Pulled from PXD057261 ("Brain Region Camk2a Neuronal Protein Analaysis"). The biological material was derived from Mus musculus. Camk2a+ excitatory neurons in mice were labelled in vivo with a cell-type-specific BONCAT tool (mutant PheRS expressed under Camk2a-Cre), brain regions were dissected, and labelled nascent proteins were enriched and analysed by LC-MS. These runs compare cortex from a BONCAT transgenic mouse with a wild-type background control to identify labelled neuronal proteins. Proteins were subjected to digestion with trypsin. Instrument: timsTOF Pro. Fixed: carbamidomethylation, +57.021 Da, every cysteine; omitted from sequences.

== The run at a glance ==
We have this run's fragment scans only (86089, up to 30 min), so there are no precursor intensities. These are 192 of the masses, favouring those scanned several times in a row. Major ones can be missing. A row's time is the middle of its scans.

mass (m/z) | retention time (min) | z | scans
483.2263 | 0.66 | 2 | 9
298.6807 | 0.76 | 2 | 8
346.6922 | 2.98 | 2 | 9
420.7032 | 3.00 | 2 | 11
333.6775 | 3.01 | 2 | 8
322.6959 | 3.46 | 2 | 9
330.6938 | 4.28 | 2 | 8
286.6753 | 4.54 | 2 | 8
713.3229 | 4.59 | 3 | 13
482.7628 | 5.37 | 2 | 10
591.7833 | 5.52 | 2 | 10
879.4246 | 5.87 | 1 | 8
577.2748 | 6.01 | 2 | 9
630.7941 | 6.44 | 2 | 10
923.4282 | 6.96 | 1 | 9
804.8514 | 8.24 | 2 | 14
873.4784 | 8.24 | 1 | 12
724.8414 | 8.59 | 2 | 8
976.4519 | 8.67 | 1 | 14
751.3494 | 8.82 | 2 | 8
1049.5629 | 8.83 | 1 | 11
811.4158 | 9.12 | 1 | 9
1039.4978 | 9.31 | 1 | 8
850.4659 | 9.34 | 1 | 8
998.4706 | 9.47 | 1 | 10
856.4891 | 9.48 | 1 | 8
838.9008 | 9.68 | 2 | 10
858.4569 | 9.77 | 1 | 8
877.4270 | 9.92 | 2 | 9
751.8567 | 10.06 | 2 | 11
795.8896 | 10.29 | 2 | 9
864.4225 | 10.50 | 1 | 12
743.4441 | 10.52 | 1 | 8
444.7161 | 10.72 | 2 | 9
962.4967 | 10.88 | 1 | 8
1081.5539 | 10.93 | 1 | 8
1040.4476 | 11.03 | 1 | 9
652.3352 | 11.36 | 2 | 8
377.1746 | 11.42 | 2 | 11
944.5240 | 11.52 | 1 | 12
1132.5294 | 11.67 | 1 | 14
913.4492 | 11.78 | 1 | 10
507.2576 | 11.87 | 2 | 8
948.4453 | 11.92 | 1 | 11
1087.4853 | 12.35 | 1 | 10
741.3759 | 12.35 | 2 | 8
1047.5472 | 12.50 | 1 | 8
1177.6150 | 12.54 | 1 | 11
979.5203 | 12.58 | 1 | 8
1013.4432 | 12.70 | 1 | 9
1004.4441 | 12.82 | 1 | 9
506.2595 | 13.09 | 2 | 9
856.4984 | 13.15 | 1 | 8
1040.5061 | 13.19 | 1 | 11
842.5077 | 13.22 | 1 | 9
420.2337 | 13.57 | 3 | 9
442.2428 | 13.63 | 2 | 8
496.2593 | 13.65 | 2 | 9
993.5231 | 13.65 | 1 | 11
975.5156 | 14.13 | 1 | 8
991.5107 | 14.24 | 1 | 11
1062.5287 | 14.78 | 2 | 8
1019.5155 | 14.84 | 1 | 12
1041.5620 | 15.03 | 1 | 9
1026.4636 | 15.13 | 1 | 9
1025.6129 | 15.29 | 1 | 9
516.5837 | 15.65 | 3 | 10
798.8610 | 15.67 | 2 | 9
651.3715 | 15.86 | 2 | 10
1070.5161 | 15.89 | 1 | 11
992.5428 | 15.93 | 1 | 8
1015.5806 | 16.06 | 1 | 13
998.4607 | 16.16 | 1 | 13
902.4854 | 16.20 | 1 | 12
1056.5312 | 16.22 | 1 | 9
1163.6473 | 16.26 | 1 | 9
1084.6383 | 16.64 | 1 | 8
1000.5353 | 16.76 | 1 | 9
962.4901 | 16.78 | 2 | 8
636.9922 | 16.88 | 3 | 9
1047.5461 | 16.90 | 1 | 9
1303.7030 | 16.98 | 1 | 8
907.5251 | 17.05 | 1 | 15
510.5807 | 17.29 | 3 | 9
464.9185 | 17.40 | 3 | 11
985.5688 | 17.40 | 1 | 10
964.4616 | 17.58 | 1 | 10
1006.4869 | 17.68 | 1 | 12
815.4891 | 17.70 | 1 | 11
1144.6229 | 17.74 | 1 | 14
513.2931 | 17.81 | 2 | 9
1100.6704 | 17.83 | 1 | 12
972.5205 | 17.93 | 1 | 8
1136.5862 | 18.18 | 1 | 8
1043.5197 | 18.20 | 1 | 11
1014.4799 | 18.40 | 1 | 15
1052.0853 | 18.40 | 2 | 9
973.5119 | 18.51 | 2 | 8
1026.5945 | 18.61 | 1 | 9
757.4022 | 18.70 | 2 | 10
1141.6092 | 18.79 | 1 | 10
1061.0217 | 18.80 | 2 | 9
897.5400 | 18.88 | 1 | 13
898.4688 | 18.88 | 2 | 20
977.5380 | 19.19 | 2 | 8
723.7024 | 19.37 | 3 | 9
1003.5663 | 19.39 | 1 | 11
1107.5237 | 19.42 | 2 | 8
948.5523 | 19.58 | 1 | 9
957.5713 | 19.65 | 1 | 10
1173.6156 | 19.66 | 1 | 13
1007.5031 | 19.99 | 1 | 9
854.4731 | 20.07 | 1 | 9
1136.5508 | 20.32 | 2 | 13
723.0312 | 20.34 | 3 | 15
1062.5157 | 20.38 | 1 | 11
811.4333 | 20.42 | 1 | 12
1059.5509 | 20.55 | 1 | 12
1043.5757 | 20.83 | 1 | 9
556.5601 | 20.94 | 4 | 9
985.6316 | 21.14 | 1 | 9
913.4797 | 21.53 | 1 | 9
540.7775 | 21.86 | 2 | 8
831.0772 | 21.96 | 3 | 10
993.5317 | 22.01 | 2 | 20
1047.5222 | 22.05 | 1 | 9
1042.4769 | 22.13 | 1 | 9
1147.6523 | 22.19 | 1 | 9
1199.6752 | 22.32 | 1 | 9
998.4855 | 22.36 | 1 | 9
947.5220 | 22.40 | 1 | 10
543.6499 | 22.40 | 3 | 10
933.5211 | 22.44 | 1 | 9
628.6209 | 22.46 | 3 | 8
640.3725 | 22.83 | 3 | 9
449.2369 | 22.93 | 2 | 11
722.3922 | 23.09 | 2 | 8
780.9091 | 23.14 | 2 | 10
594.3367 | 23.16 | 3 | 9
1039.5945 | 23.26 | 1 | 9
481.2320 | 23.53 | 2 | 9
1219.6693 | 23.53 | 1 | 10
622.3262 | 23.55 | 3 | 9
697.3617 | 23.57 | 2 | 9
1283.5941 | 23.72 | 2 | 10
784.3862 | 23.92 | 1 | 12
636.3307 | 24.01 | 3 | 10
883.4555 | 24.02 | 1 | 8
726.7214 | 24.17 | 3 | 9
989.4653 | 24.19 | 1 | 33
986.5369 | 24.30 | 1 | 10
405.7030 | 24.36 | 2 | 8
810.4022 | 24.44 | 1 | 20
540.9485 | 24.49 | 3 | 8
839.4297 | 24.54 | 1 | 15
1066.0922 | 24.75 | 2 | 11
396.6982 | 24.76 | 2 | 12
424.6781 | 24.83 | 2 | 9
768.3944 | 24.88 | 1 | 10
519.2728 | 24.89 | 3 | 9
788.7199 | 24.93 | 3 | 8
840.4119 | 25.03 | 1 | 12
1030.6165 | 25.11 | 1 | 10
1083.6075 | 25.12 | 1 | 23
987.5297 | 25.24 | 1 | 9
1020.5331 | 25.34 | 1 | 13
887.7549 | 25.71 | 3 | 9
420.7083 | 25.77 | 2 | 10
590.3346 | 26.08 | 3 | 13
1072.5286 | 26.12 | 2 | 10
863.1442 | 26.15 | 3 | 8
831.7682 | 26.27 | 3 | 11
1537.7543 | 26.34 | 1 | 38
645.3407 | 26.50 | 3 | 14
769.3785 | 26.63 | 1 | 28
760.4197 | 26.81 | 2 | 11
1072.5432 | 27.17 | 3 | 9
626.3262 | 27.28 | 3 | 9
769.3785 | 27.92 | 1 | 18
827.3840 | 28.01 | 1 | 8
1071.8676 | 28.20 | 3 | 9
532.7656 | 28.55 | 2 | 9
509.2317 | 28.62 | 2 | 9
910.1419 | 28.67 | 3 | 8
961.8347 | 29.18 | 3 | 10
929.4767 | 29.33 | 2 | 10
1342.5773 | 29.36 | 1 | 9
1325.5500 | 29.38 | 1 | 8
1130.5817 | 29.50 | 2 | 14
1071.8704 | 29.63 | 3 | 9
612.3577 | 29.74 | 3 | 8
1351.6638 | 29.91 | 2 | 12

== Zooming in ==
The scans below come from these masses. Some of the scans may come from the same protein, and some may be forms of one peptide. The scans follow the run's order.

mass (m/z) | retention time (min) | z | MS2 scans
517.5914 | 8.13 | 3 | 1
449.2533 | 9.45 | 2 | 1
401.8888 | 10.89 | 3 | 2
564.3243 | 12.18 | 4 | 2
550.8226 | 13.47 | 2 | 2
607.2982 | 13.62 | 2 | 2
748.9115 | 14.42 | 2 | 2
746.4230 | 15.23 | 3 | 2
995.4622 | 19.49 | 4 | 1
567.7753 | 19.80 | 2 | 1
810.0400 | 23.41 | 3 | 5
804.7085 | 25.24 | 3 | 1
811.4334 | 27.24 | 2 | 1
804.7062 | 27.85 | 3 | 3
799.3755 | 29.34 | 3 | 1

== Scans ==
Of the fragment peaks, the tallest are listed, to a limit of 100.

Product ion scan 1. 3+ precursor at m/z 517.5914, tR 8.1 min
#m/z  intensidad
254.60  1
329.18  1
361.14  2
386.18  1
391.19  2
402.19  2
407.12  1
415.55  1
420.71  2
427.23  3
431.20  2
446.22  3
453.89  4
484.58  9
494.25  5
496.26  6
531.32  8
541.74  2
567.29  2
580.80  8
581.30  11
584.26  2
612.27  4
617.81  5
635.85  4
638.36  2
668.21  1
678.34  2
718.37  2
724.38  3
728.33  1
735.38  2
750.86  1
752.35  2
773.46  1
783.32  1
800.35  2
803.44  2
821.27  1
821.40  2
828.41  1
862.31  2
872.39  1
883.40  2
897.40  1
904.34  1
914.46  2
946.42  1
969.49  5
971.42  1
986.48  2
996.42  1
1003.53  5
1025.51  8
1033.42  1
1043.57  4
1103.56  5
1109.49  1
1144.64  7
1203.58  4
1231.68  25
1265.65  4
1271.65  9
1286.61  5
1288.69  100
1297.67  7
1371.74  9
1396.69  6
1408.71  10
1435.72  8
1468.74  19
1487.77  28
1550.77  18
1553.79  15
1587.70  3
Proposed peptide: DM(ox)GSTDRIENLRK
How sure: high
Runners-up: nothing close
Fragment ions: 1144.64 -> y9, 1231.68 -> y10, 1288.69 -> y11, 1435.72 -> y12, 718.37 -> y12++, 407.12 -> b4, 1271.65 -> y11-NH3, 635.85 -> y11-H2O++, 496.26 -> precursor-CH4SO+++

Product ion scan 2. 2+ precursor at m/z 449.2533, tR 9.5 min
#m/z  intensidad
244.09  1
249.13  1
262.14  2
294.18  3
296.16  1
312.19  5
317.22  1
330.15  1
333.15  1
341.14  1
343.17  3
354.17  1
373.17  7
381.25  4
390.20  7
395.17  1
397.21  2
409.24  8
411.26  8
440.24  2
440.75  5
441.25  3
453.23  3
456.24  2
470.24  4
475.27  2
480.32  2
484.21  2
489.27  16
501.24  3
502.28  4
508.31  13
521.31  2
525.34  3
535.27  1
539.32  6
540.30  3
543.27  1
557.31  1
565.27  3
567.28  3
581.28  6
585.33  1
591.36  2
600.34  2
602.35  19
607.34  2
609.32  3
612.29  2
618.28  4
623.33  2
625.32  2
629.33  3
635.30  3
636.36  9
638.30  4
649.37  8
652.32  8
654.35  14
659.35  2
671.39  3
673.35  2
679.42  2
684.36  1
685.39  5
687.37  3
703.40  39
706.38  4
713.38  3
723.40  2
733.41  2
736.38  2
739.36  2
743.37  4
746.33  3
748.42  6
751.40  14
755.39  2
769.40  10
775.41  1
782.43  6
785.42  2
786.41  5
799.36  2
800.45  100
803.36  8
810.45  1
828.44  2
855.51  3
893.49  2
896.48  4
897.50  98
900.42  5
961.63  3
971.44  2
Proposed peptide: PPTIVQDK
How sure: very high
Runners-up: nothing close
Fragment ions: 262.14 -> y2, 390.20 -> y3, 489.27 -> y4, 602.35 -> y5, 703.40 -> y6, 800.45 -> y7, 296.16 -> b3, 409.24 -> b4, 508.31 -> b5, 636.36 -> b6, 751.40 -> b7, 373.17 -> y3-NH3, 585.33 -> y5-NH3, 685.39 -> y6-H2O, 782.43 -> y7-H2O, 381.25 -> a4, 480.32 -> a5, 440.24 -> precursor-H2O++, 897.50 -> precursor, 244.09 -> int QD, 294.18 -> int PTI-H2O, 312.19 -> int PTI, 411.26 -> int PTIV, 539.32 -> int PTIVQ, 654.35 -> int PTIVQD

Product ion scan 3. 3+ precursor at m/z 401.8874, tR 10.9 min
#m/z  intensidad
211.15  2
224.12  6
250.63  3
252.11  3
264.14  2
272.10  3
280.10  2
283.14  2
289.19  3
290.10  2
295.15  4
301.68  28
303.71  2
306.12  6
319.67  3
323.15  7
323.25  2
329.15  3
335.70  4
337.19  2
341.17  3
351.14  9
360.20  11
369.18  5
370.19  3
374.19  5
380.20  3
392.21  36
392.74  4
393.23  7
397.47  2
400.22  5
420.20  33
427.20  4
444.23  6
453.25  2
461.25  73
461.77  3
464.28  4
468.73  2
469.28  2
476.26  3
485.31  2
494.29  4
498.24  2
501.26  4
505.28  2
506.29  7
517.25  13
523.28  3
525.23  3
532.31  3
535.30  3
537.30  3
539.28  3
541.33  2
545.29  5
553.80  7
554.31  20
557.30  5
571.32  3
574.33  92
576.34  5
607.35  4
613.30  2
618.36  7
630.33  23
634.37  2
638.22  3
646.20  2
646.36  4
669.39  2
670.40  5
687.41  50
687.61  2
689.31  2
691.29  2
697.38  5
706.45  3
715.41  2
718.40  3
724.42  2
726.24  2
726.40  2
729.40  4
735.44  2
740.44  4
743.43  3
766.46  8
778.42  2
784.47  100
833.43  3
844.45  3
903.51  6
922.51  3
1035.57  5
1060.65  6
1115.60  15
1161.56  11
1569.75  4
Proposed peptide: PANHPLLTGQR
How sure: high
Runners-up: nothing close
Fragment ions: 360.20 -> y3, 461.25 -> y4, 574.33 -> y5, 687.41 -> y6, 784.47 -> y7, 392.74 -> y7++, 1035.57 -> y9, 553.80 -> y10++, 283.14 -> b3, 420.20 -> b4, 517.25 -> b5, 630.33 -> b6, 743.43 -> b7, 444.23 -> y4-NH3, 557.30 -> y5-NH3, 335.70 -> y6-NH3++, 766.46 -> y7-H2O, 903.51 -> y8-H2O, 545.29 -> y10-NH3++, 613.30 -> b6-NH3, 726.40 -> b7-NH3, 392.21 -> a4, 211.15 -> int PL, 323.15 -> int ANH, 400.22 -> int LTGQ

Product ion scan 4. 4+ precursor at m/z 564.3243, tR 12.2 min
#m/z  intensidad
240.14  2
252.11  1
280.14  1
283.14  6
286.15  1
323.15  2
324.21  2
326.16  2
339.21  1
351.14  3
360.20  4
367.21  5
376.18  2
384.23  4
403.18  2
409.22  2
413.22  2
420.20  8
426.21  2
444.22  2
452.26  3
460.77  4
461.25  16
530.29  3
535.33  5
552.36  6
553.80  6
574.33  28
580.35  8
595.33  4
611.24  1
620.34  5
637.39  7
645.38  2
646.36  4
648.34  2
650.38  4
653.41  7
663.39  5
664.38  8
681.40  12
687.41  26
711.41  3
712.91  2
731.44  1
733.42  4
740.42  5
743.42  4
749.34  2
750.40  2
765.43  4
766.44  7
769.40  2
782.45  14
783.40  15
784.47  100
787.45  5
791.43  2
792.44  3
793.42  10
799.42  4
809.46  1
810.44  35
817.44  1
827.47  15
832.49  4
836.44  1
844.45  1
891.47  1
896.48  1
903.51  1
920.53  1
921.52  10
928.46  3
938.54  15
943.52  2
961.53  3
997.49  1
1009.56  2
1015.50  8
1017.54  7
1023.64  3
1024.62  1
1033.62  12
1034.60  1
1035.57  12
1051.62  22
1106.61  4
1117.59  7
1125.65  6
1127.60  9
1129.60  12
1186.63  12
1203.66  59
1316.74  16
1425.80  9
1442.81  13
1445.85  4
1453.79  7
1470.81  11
Compared with scan 3, this peptide measures about 1050.63 Da heavier. Shared peaks include scan 3's y3, y4, y5, y6, y7, y9 and y10++. Shifted by that mass: scan 3's b4 to 1470.81 (b13 here).
Proposed peptide: QVRPVTEKLPANHPLLTGQR
How sure: very high
Runners-up: nothing close
Fragment ions: 360.20 -> y3, 461.25 -> y4, 574.33 -> y5, 687.41 -> y6, 784.47 -> y7, 921.52 -> y8, 1035.57 -> y9, 1106.61 -> y10, 553.80 -> y10++, 1203.66 -> y11, 1316.74 -> y12, 787.45 -> y14++, 384.23 -> b3, 580.35 -> b5, 681.40 -> b6, 810.44 -> b7, 938.54 -> b8, 1051.62 -> b9, 1470.81 -> b13, 286.15 -> y2-NH3, 444.22 -> y4-NH3, 903.51 -> y8-H2O, 452.26 -> y8-H2O++, 1017.54 -> y9-H2O, 1186.63 -> y11-NH3, 367.21 -> b3-NH3, 663.39 -> b6-H2O, 664.38 -> b6-NH3, 792.44 -> b7-H2O, 793.42 -> b7-NH3, 920.53 -> b8-H2O, 460.77 -> b8-H2O++, 1033.62 -> b9-H2O, 1034.60 -> b9-NH3, 1453.79 -> b13-NH3, 552.36 -> a5, 653.41 -> a6, 782.45 -> a7, 1442.81 -> a13, 252.11 -> int NH, 283.14 -> int PAN, 420.20 -> int PANH

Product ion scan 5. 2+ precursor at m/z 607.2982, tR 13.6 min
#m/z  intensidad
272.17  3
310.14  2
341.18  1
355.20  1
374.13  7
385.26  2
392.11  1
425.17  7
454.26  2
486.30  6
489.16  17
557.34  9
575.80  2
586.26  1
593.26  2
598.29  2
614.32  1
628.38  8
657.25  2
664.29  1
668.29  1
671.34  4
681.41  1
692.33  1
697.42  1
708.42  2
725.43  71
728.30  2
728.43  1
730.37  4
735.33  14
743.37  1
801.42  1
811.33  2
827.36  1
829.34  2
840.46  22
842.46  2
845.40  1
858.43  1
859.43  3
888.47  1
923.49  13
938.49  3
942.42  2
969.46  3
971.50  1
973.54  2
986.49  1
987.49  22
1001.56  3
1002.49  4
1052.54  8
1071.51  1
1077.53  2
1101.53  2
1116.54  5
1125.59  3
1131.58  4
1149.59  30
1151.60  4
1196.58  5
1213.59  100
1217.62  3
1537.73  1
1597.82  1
Proposed peptide: PEM(ox)DPAATIPR
How sure: very high
Runners-up: nothing close
Fragment ions: 272.17 -> y2, 385.26 -> y3, 486.30 -> y4, 557.34 -> y5, 628.38 -> y6, 725.43 -> y7, 840.46 -> y8, 987.49 -> y9, 1116.54 -> y10, 489.16 -> b4, 657.25 -> b6, 728.30 -> b7, 829.34 -> b8, 942.42 -> b9, 923.49 -> y9-CH4SO, 1052.54 -> y10-CH4SO, 425.17 -> b4-CH4SO, 593.26 -> b6-CH4SO, 664.29 -> b7-CH4SO, 811.33 -> b8-H2O, 598.29 -> precursor-H2O++, 1213.59 -> precursor, 341.18 -> int PAAT

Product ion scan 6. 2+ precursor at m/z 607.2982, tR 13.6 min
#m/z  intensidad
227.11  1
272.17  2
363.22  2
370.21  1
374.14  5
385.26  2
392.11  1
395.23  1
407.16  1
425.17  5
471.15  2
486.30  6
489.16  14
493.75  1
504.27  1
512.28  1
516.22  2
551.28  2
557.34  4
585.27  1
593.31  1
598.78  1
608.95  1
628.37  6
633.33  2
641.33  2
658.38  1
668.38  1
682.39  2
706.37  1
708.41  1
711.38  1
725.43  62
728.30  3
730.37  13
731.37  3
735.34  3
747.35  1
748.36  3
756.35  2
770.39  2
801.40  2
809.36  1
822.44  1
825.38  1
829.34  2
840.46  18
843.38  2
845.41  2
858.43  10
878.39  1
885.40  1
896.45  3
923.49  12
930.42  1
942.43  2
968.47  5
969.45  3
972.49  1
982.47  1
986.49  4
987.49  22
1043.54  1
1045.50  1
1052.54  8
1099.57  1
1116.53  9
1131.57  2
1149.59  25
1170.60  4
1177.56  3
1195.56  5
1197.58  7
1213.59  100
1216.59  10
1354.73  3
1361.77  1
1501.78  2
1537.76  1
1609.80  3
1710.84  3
The same precursor as scan 5 and at about the same time. Shared peaks include scan 5's y3, y4, y5, y6, y7, y8, y9 and y10.
Proposed peptide: PEM(ox)DPAATIPR
How sure: very high
Runners-up: nothing close
Fragment ions: 272.17 -> y2, 385.26 -> y3, 486.30 -> y4, 557.34 -> y5, 628.37 -> y6, 725.43 -> y7, 363.22 -> y7++, 840.46 -> y8, 987.49 -> y9, 1116.53 -> y10, 374.14 -> b3, 489.16 -> b4, 728.30 -> b7, 829.34 -> b8, 942.43 -> b9, 708.41 -> y7-NH3, 822.44 -> y8-H2O, 923.49 -> y9-CH4SO, 1052.54 -> y10-CH4SO, 425.17 -> b4-CH4SO, 471.15 -> b4-H2O, 598.78 -> precursor-NH3++, 1213.59 -> precursor, 392.11 -> int EM(ox)D

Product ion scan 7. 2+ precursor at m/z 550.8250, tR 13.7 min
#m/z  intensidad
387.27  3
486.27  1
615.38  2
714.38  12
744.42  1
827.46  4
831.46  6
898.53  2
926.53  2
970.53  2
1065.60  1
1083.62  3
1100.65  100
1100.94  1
Proposed peptide: LRSELDIVR
How sure: very high
Runners-up: nothing close
Fragment ions: 387.27 -> y3, 615.38 -> y5, 744.42 -> y6, 831.46 -> y7, 486.27 -> b4, 714.38 -> b6, 827.46 -> b7, 926.53 -> b8, 970.53 -> y8-NH3, 898.53 -> a8, 1100.65 -> precursor

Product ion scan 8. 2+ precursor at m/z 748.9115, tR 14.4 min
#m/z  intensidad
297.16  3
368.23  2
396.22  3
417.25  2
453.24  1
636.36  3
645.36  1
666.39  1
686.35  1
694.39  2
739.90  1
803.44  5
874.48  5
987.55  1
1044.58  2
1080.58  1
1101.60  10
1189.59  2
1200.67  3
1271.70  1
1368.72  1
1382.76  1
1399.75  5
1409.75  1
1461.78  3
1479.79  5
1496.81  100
Proposed peptide: PQAVGGLASALDNRK
How sure: very high
Runners-up: nothing close
Fragment ions: 417.25 -> y3, 645.36 -> y5, 803.44 -> y7, 874.48 -> y8, 987.55 -> y9, 1044.58 -> y10, 1101.60 -> y11, 1200.67 -> y12, 1271.70 -> y13, 636.36 -> y13++, 1399.75 -> y14, 297.16 -> b3, 396.22 -> b4, 453.24 -> b5, 694.39 -> b8, 1080.58 -> b12, 1382.76 -> y14-NH3, 368.23 -> a4, 666.39 -> a8, 739.90 -> precursor-H2O++, 1496.81 -> precursor

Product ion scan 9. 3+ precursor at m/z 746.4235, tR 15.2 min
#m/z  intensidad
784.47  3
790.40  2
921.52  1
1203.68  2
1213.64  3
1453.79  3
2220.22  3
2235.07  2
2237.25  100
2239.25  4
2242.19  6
Compared with scan 4, the neutral mass is about 17.02 Da lighter. Shared peaks include scan 4's y7 and y11. Shifted by that mass: that scan's b8 to 921.52, b13 to 1453.79.
Proposed peptide: (pyro)-QVRPVTEKLPANHPLLTGQR
How sure: low
Runners-up: nothing close
Fragment ions: 784.47 -> y7, 1203.68 -> y11, 921.52 -> b8, 1453.79 -> b13, 2237.25 -> precursor

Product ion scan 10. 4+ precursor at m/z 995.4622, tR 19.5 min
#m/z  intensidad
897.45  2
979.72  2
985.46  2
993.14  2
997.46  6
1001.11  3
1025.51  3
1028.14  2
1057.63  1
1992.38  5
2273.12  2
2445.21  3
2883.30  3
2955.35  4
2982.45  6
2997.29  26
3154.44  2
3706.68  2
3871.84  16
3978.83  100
Proposed peptide: IRDEDKESTFGYVHGVSGPVVTACDM(diox)AGAAM(ox)YELVR
How sure: very low
Runners-up: nothing close
Fragment ions: 897.45 -> y7, 1025.51 -> y9, 2273.12 -> b21, 2445.21 -> b23, 2883.30 -> b26, 985.46 -> b27+++, 1028.14 -> b29+++, 3978.83 -> precursor

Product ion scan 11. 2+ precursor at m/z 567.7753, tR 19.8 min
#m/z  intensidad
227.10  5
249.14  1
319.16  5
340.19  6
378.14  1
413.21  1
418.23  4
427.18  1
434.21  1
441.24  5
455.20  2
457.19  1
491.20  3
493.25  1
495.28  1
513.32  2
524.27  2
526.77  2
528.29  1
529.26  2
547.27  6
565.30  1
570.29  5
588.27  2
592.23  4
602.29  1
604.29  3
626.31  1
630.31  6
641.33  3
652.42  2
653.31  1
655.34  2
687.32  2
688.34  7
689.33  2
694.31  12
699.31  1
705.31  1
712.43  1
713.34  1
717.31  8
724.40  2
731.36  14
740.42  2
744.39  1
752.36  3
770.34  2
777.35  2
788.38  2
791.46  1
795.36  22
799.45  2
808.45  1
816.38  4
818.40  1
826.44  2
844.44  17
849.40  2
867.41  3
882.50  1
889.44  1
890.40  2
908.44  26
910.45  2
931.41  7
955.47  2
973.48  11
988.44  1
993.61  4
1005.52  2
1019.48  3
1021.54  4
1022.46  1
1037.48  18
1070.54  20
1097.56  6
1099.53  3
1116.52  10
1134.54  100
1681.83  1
Proposed peptide: PELTM(ox)EVDGK
How sure: very high
Runners-up: nothing close
Fragment ions: 319.16 -> y3, 418.23 -> y4, 547.27 -> y5, 694.31 -> y6, 795.36 -> y7, 908.44 -> y8, 1037.48 -> y9, 227.10 -> b2, 340.19 -> b3, 441.24 -> b4, 588.27 -> b5, 717.31 -> b6, 816.38 -> b7, 931.41 -> b8, 988.44 -> b9, 529.26 -> y5-H2O, 630.31 -> y6-CH4SO, 731.36 -> y7-CH4SO, 777.35 -> y7-H2O, 844.44 -> y8-CH4SO, 973.48 -> y9-CH4SO, 1019.48 -> y9-H2O, 653.31 -> b6-CH4SO, 699.31 -> b6-H2O, 867.41 -> b8-CH4SO, 1134.54 -> precursor, 378.14 -> int TM(ox)E

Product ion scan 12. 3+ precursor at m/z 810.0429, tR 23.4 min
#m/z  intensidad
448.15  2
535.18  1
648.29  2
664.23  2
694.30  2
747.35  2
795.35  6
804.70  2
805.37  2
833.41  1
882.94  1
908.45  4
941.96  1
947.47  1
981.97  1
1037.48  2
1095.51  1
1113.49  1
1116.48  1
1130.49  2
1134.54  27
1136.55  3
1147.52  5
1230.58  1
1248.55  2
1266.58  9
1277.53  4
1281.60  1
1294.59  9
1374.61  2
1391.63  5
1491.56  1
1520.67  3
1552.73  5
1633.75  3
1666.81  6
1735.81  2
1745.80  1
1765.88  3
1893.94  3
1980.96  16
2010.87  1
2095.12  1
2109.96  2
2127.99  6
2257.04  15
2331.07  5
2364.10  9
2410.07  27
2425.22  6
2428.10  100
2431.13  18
Against scan 11, this peptide measures about 1293.57 Da heavier. The peaks in common include that scan's y6, y7, y8 and y9. Shifted by that mass: that scan's b2 to 1520.67 (b13 here), b3 to 1633.75 (b14 here), b6 to 2010.87 (b17 here), b7 to 2109.96 (b18 here).
Proposed peptide: GNEM(ox)SEVLRDFPELTM(ox)EVDGK
How sure: very high
Runners-up: nothing close
Fragment ions: 694.30 -> y6, 795.35 -> y7, 908.45 -> y8, 1037.48 -> y9, 1134.54 -> y10, 1281.60 -> y11, 1552.73 -> y13, 833.41 -> y14++, 882.94 -> y15++, 1893.94 -> y16, 947.47 -> y16++, 1980.96 -> y17, 2127.99 -> y18, 2257.04 -> y19, 448.15 -> b4, 535.18 -> b5, 664.23 -> b6, 1147.52 -> b10, 1294.59 -> b11, 1391.63 -> b12, 1520.67 -> b13, 1633.75 -> b14, 2010.87 -> b17, 2109.96 -> b18, 981.97 -> y17-H2O++, 1130.49 -> b10-NH3, 1230.58 -> b11-CH4SO, 1277.53 -> b11-NH3, 1374.61 -> b12-NH3, 1266.58 -> a11, 2428.10 -> precursor

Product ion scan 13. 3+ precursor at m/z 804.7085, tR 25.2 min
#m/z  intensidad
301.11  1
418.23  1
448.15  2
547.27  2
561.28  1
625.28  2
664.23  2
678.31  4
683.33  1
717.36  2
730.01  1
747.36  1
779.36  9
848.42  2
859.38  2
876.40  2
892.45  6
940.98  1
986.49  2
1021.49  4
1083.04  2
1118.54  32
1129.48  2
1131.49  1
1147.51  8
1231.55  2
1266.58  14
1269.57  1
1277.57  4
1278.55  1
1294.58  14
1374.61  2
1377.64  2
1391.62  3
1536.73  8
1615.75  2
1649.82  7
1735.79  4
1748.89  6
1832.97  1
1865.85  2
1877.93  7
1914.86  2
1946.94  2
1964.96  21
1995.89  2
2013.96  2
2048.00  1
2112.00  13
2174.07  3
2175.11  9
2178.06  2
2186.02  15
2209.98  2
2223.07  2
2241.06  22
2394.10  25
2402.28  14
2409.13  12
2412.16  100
Against scan 12, the neutral mass is about 16.00 Da lighter. The peaks in common include that scan's b4, b6, b10, b11 and b12. Shifted by that mass: scan 12's y6 to 678.31, y7 to 779.36, y8 to 892.45, y9 to 1021.49, y10 to 1118.54.
Proposed peptide: GNEM(ox)SEVLRDFPELTMEVDGK
How sure: very high
Runners-up: nothing close
Fragment ions: 418.23 -> y4, 547.27 -> y5, 678.31 -> y6, 779.36 -> y7, 892.45 -> y8, 1021.49 -> y9, 1118.54 -> y10, 1536.73 -> y13, 1649.82 -> y14, 1748.89 -> y15, 1877.93 -> y16, 1964.96 -> y17, 2112.00 -> y18, 2241.06 -> y19, 301.11 -> b3, 448.15 -> b4, 664.23 -> b6, 1147.51 -> b10, 1294.58 -> b11, 1391.62 -> b12, 1865.85 -> b16, 1946.94 -> y17-H2O, 2048.00 -> y18-CH4SO, 1374.61 -> b12-NH3, 1615.75 -> b14-H2O, 859.38 -> b15-NH3++, 1266.58 -> a11

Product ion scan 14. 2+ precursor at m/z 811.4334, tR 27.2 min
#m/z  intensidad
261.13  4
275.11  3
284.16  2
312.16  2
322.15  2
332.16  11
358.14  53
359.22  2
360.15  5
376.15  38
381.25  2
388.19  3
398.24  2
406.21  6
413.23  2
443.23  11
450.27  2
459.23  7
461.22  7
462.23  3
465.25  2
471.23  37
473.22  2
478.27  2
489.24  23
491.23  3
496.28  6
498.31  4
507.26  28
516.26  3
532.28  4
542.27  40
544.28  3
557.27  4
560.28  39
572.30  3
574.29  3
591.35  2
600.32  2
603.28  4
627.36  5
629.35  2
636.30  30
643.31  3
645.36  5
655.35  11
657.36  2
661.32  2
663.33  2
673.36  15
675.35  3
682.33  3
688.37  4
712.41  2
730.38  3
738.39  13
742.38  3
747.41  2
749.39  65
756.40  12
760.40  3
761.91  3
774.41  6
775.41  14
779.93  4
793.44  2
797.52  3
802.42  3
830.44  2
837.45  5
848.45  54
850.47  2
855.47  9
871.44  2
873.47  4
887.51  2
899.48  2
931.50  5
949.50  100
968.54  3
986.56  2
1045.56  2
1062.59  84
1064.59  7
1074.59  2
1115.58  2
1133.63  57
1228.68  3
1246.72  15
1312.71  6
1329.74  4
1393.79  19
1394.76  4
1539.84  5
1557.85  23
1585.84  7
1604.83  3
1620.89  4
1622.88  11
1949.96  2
Proposed peptide: EVM(ox)LALTVLETCVK
How sure: very high
Runners-up: nothing close
Fragment ions: 406.21 -> y3, 507.26 -> y4, 636.30 -> y5, 749.39 -> y6, 848.45 -> y7, 949.50 -> y8, 1062.59 -> y9, 1133.63 -> y10, 1246.72 -> y11, 376.15 -> b3, 489.24 -> b4, 560.28 -> b5, 673.36 -> b6, 774.41 -> b7, 873.47 -> b8, 986.56 -> b9, 830.44 -> y7-H2O, 931.50 -> y8-H2O, 1045.56 -> y9-NH3, 1329.74 -> y12-CH4SO, 688.37 -> y12-H2O++, 312.16 -> b3-CH4SO, 358.14 -> b3-H2O, 471.23 -> b4-H2O, 496.28 -> b5-CH4SO, 542.27 -> b5-H2O, 655.35 -> b6-H2O, 756.40 -> b7-H2O, 855.47 -> b8-H2O, 968.54 -> b9-H2O, 532.28 -> a5, 645.36 -> a6, 802.42 -> precursor-H2O++, 261.13 -> int M(ox)L, 332.16 -> int M(ox)LA

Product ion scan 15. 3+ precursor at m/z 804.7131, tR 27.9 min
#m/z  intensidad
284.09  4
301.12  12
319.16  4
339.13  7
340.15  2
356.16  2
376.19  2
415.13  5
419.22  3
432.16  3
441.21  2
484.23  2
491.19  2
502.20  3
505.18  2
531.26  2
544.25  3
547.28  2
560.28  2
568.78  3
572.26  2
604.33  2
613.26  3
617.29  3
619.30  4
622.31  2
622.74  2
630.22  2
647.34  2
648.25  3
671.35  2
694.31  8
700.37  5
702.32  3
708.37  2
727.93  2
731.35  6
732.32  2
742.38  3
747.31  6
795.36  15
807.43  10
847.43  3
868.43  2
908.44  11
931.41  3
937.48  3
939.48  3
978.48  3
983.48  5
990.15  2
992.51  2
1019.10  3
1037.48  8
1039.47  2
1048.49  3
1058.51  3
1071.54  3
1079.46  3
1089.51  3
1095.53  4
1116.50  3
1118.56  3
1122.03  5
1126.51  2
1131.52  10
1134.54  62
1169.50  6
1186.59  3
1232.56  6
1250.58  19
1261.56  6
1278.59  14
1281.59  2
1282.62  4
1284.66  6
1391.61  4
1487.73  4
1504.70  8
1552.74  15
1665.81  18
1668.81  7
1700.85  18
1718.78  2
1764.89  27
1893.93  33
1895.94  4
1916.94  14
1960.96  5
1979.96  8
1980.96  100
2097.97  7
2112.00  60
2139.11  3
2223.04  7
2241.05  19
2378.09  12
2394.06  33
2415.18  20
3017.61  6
Same precursor as scan 13, but 3 min later. A modification may sit on another residue here, which would move the fragments between the two sites. Recurring here: scan 13's b3, y5, y18 and y19.
Proposed peptide: GNEMSEVLRDFPELTM(ox)EVDGK
How sure: very high
Runners-up: nothing close
Fragment ions: 319.16 -> y3, 547.28 -> y5, 694.31 -> y6, 795.36 -> y7, 908.44 -> y8, 1037.48 -> y9, 1134.54 -> y10, 1281.59 -> y11, 1552.74 -> y13, 1665.81 -> y14, 1764.89 -> y15, 1893.93 -> y16, 1980.96 -> y17, 2112.00 -> y18, 2241.05 -> y19, 301.12 -> b3, 432.16 -> b4, 747.31 -> b7, 1131.52 -> b10, 1278.59 -> b11, 1504.70 -> b13, 1718.78 -> b15, 2223.04 -> y19-H2O, 284.09 -> b3-NH3, 415.13 -> b4-NH3, 630.22 -> b6-H2O, 1261.56 -> b11-NH3, 1250.58 -> a11, 491.19 -> int M(ox)EVD

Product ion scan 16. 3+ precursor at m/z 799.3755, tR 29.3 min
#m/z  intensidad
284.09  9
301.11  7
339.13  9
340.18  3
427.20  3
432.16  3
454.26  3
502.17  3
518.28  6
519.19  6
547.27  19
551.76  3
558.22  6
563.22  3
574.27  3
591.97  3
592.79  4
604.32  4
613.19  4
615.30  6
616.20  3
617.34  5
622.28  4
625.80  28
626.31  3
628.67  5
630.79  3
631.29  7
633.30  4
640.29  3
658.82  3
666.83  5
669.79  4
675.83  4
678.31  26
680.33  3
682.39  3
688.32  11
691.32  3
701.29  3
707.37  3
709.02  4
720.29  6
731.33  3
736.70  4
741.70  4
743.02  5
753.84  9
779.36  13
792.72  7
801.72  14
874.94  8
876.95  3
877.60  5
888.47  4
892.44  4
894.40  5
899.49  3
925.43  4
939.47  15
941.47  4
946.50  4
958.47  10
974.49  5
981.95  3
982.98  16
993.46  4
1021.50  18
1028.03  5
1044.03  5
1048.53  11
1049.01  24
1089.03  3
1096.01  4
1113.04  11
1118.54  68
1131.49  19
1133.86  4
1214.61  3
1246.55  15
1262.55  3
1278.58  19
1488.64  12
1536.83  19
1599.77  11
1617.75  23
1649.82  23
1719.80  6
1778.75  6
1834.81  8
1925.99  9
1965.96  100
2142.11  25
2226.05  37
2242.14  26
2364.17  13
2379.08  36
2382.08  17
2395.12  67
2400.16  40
Relative to scan 13, the neutral mass is about 16.00 Da lighter. Shared peaks include scan 13's b3, y5, y6, y7, y8, y9, y10 and y14. Moved by the same mass: scan 13's b4 to 432.16, b10 to 1131.49, b11 to 1278.58.
Proposed peptide: GNEMSEVLRDFPELTMEVDGK
How sure: very high
Runners-up: nothing close
Fragment ions: 547.27 -> y5, 678.31 -> y6, 779.36 -> y7, 892.44 -> y8, 1021.50 -> y9, 1118.54 -> y10, 633.30 -> y11++, 1649.82 -> y14, 874.94 -> y15++, 939.47 -> y16++, 982.98 -> y17++, 1113.04 -> y19++, 301.11 -> b3, 432.16 -> b4, 519.19 -> b5, 1131.49 -> b10, 1278.58 -> b11, 688.32 -> b12++, 1617.75 -> b14, 925.43 -> b16++, 284.09 -> b3-NH3, 502.17 -> b5-NH3, 630.79 -> b11-H2O++, 631.29 -> b11-NH3++, 1599.77 -> b14-H2O

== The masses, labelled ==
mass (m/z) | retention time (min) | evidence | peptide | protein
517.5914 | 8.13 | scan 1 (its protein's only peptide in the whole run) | DM(ox)GSTDRIENLRK | Rhot1 (or a close relative) (rests on one peptide)
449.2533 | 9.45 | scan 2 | PPTIVQDK | Tom1l2
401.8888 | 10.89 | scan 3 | PANHPLLTGQR | Atp6v1a
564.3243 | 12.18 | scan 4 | QVRPVTEKLPANHPLLTGQR | Atp6v1a
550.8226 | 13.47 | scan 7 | LRSELDIVR | Tom1l2
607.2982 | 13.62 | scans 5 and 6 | PEM(ox)DPAATIPR | Tom1l2
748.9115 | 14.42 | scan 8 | PQAVGGLASALDNRK | Tom1l2
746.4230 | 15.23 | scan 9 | (pyro)-QVRPVTEKLPANHPLLTGQR (uncertain) | Atp6v1a, if the peptide is right
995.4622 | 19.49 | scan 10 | IRDEDKESTFGYVHGVSGPVVTACDM(diox)AGAAM(ox)YELVR (only a guess) | Atp6v1a, if the peptide is right
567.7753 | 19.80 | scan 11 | PELTM(ox)EVDGK | Atp6v1a
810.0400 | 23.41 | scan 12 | GNEM(ox)SEVLRDFPELTM(ox)EVDGK | Atp6v1a
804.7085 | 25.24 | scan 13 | GNEM(ox)SEVLRDFPELTMEVDGK | Atp6v1a
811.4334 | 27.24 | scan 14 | EVM(ox)LALTVLETCVK | Tom1l2 (or a close relative)
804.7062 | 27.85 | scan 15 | GNEMSEVLRDFPELTM(ox)EVDGK | Atp6v1a
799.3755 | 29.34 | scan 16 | GNEMSEVLRDFPELTMEVDGK | Atp6v1a

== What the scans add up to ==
- Scans 2, 5, 6, 7, 8 and 14: 5 peptides of TOM1-like protein 2 (Tom1l2, Q5SRX1). These scans cover residues 66-79, 109-116, 170-180, 224-232 and 407-421 of its 507 residues. 1 of the peptides could also come from a close relative.
- Scans 3, 4, 11, 12, 13, 15 and 16: 4 peptides of V-type proton ATPase catalytic subunit A (Atp6v1a, P50516). These scans cover residues 213-232 and 281-301 of its 617 residues. Scans 9 and 10 may belong here too.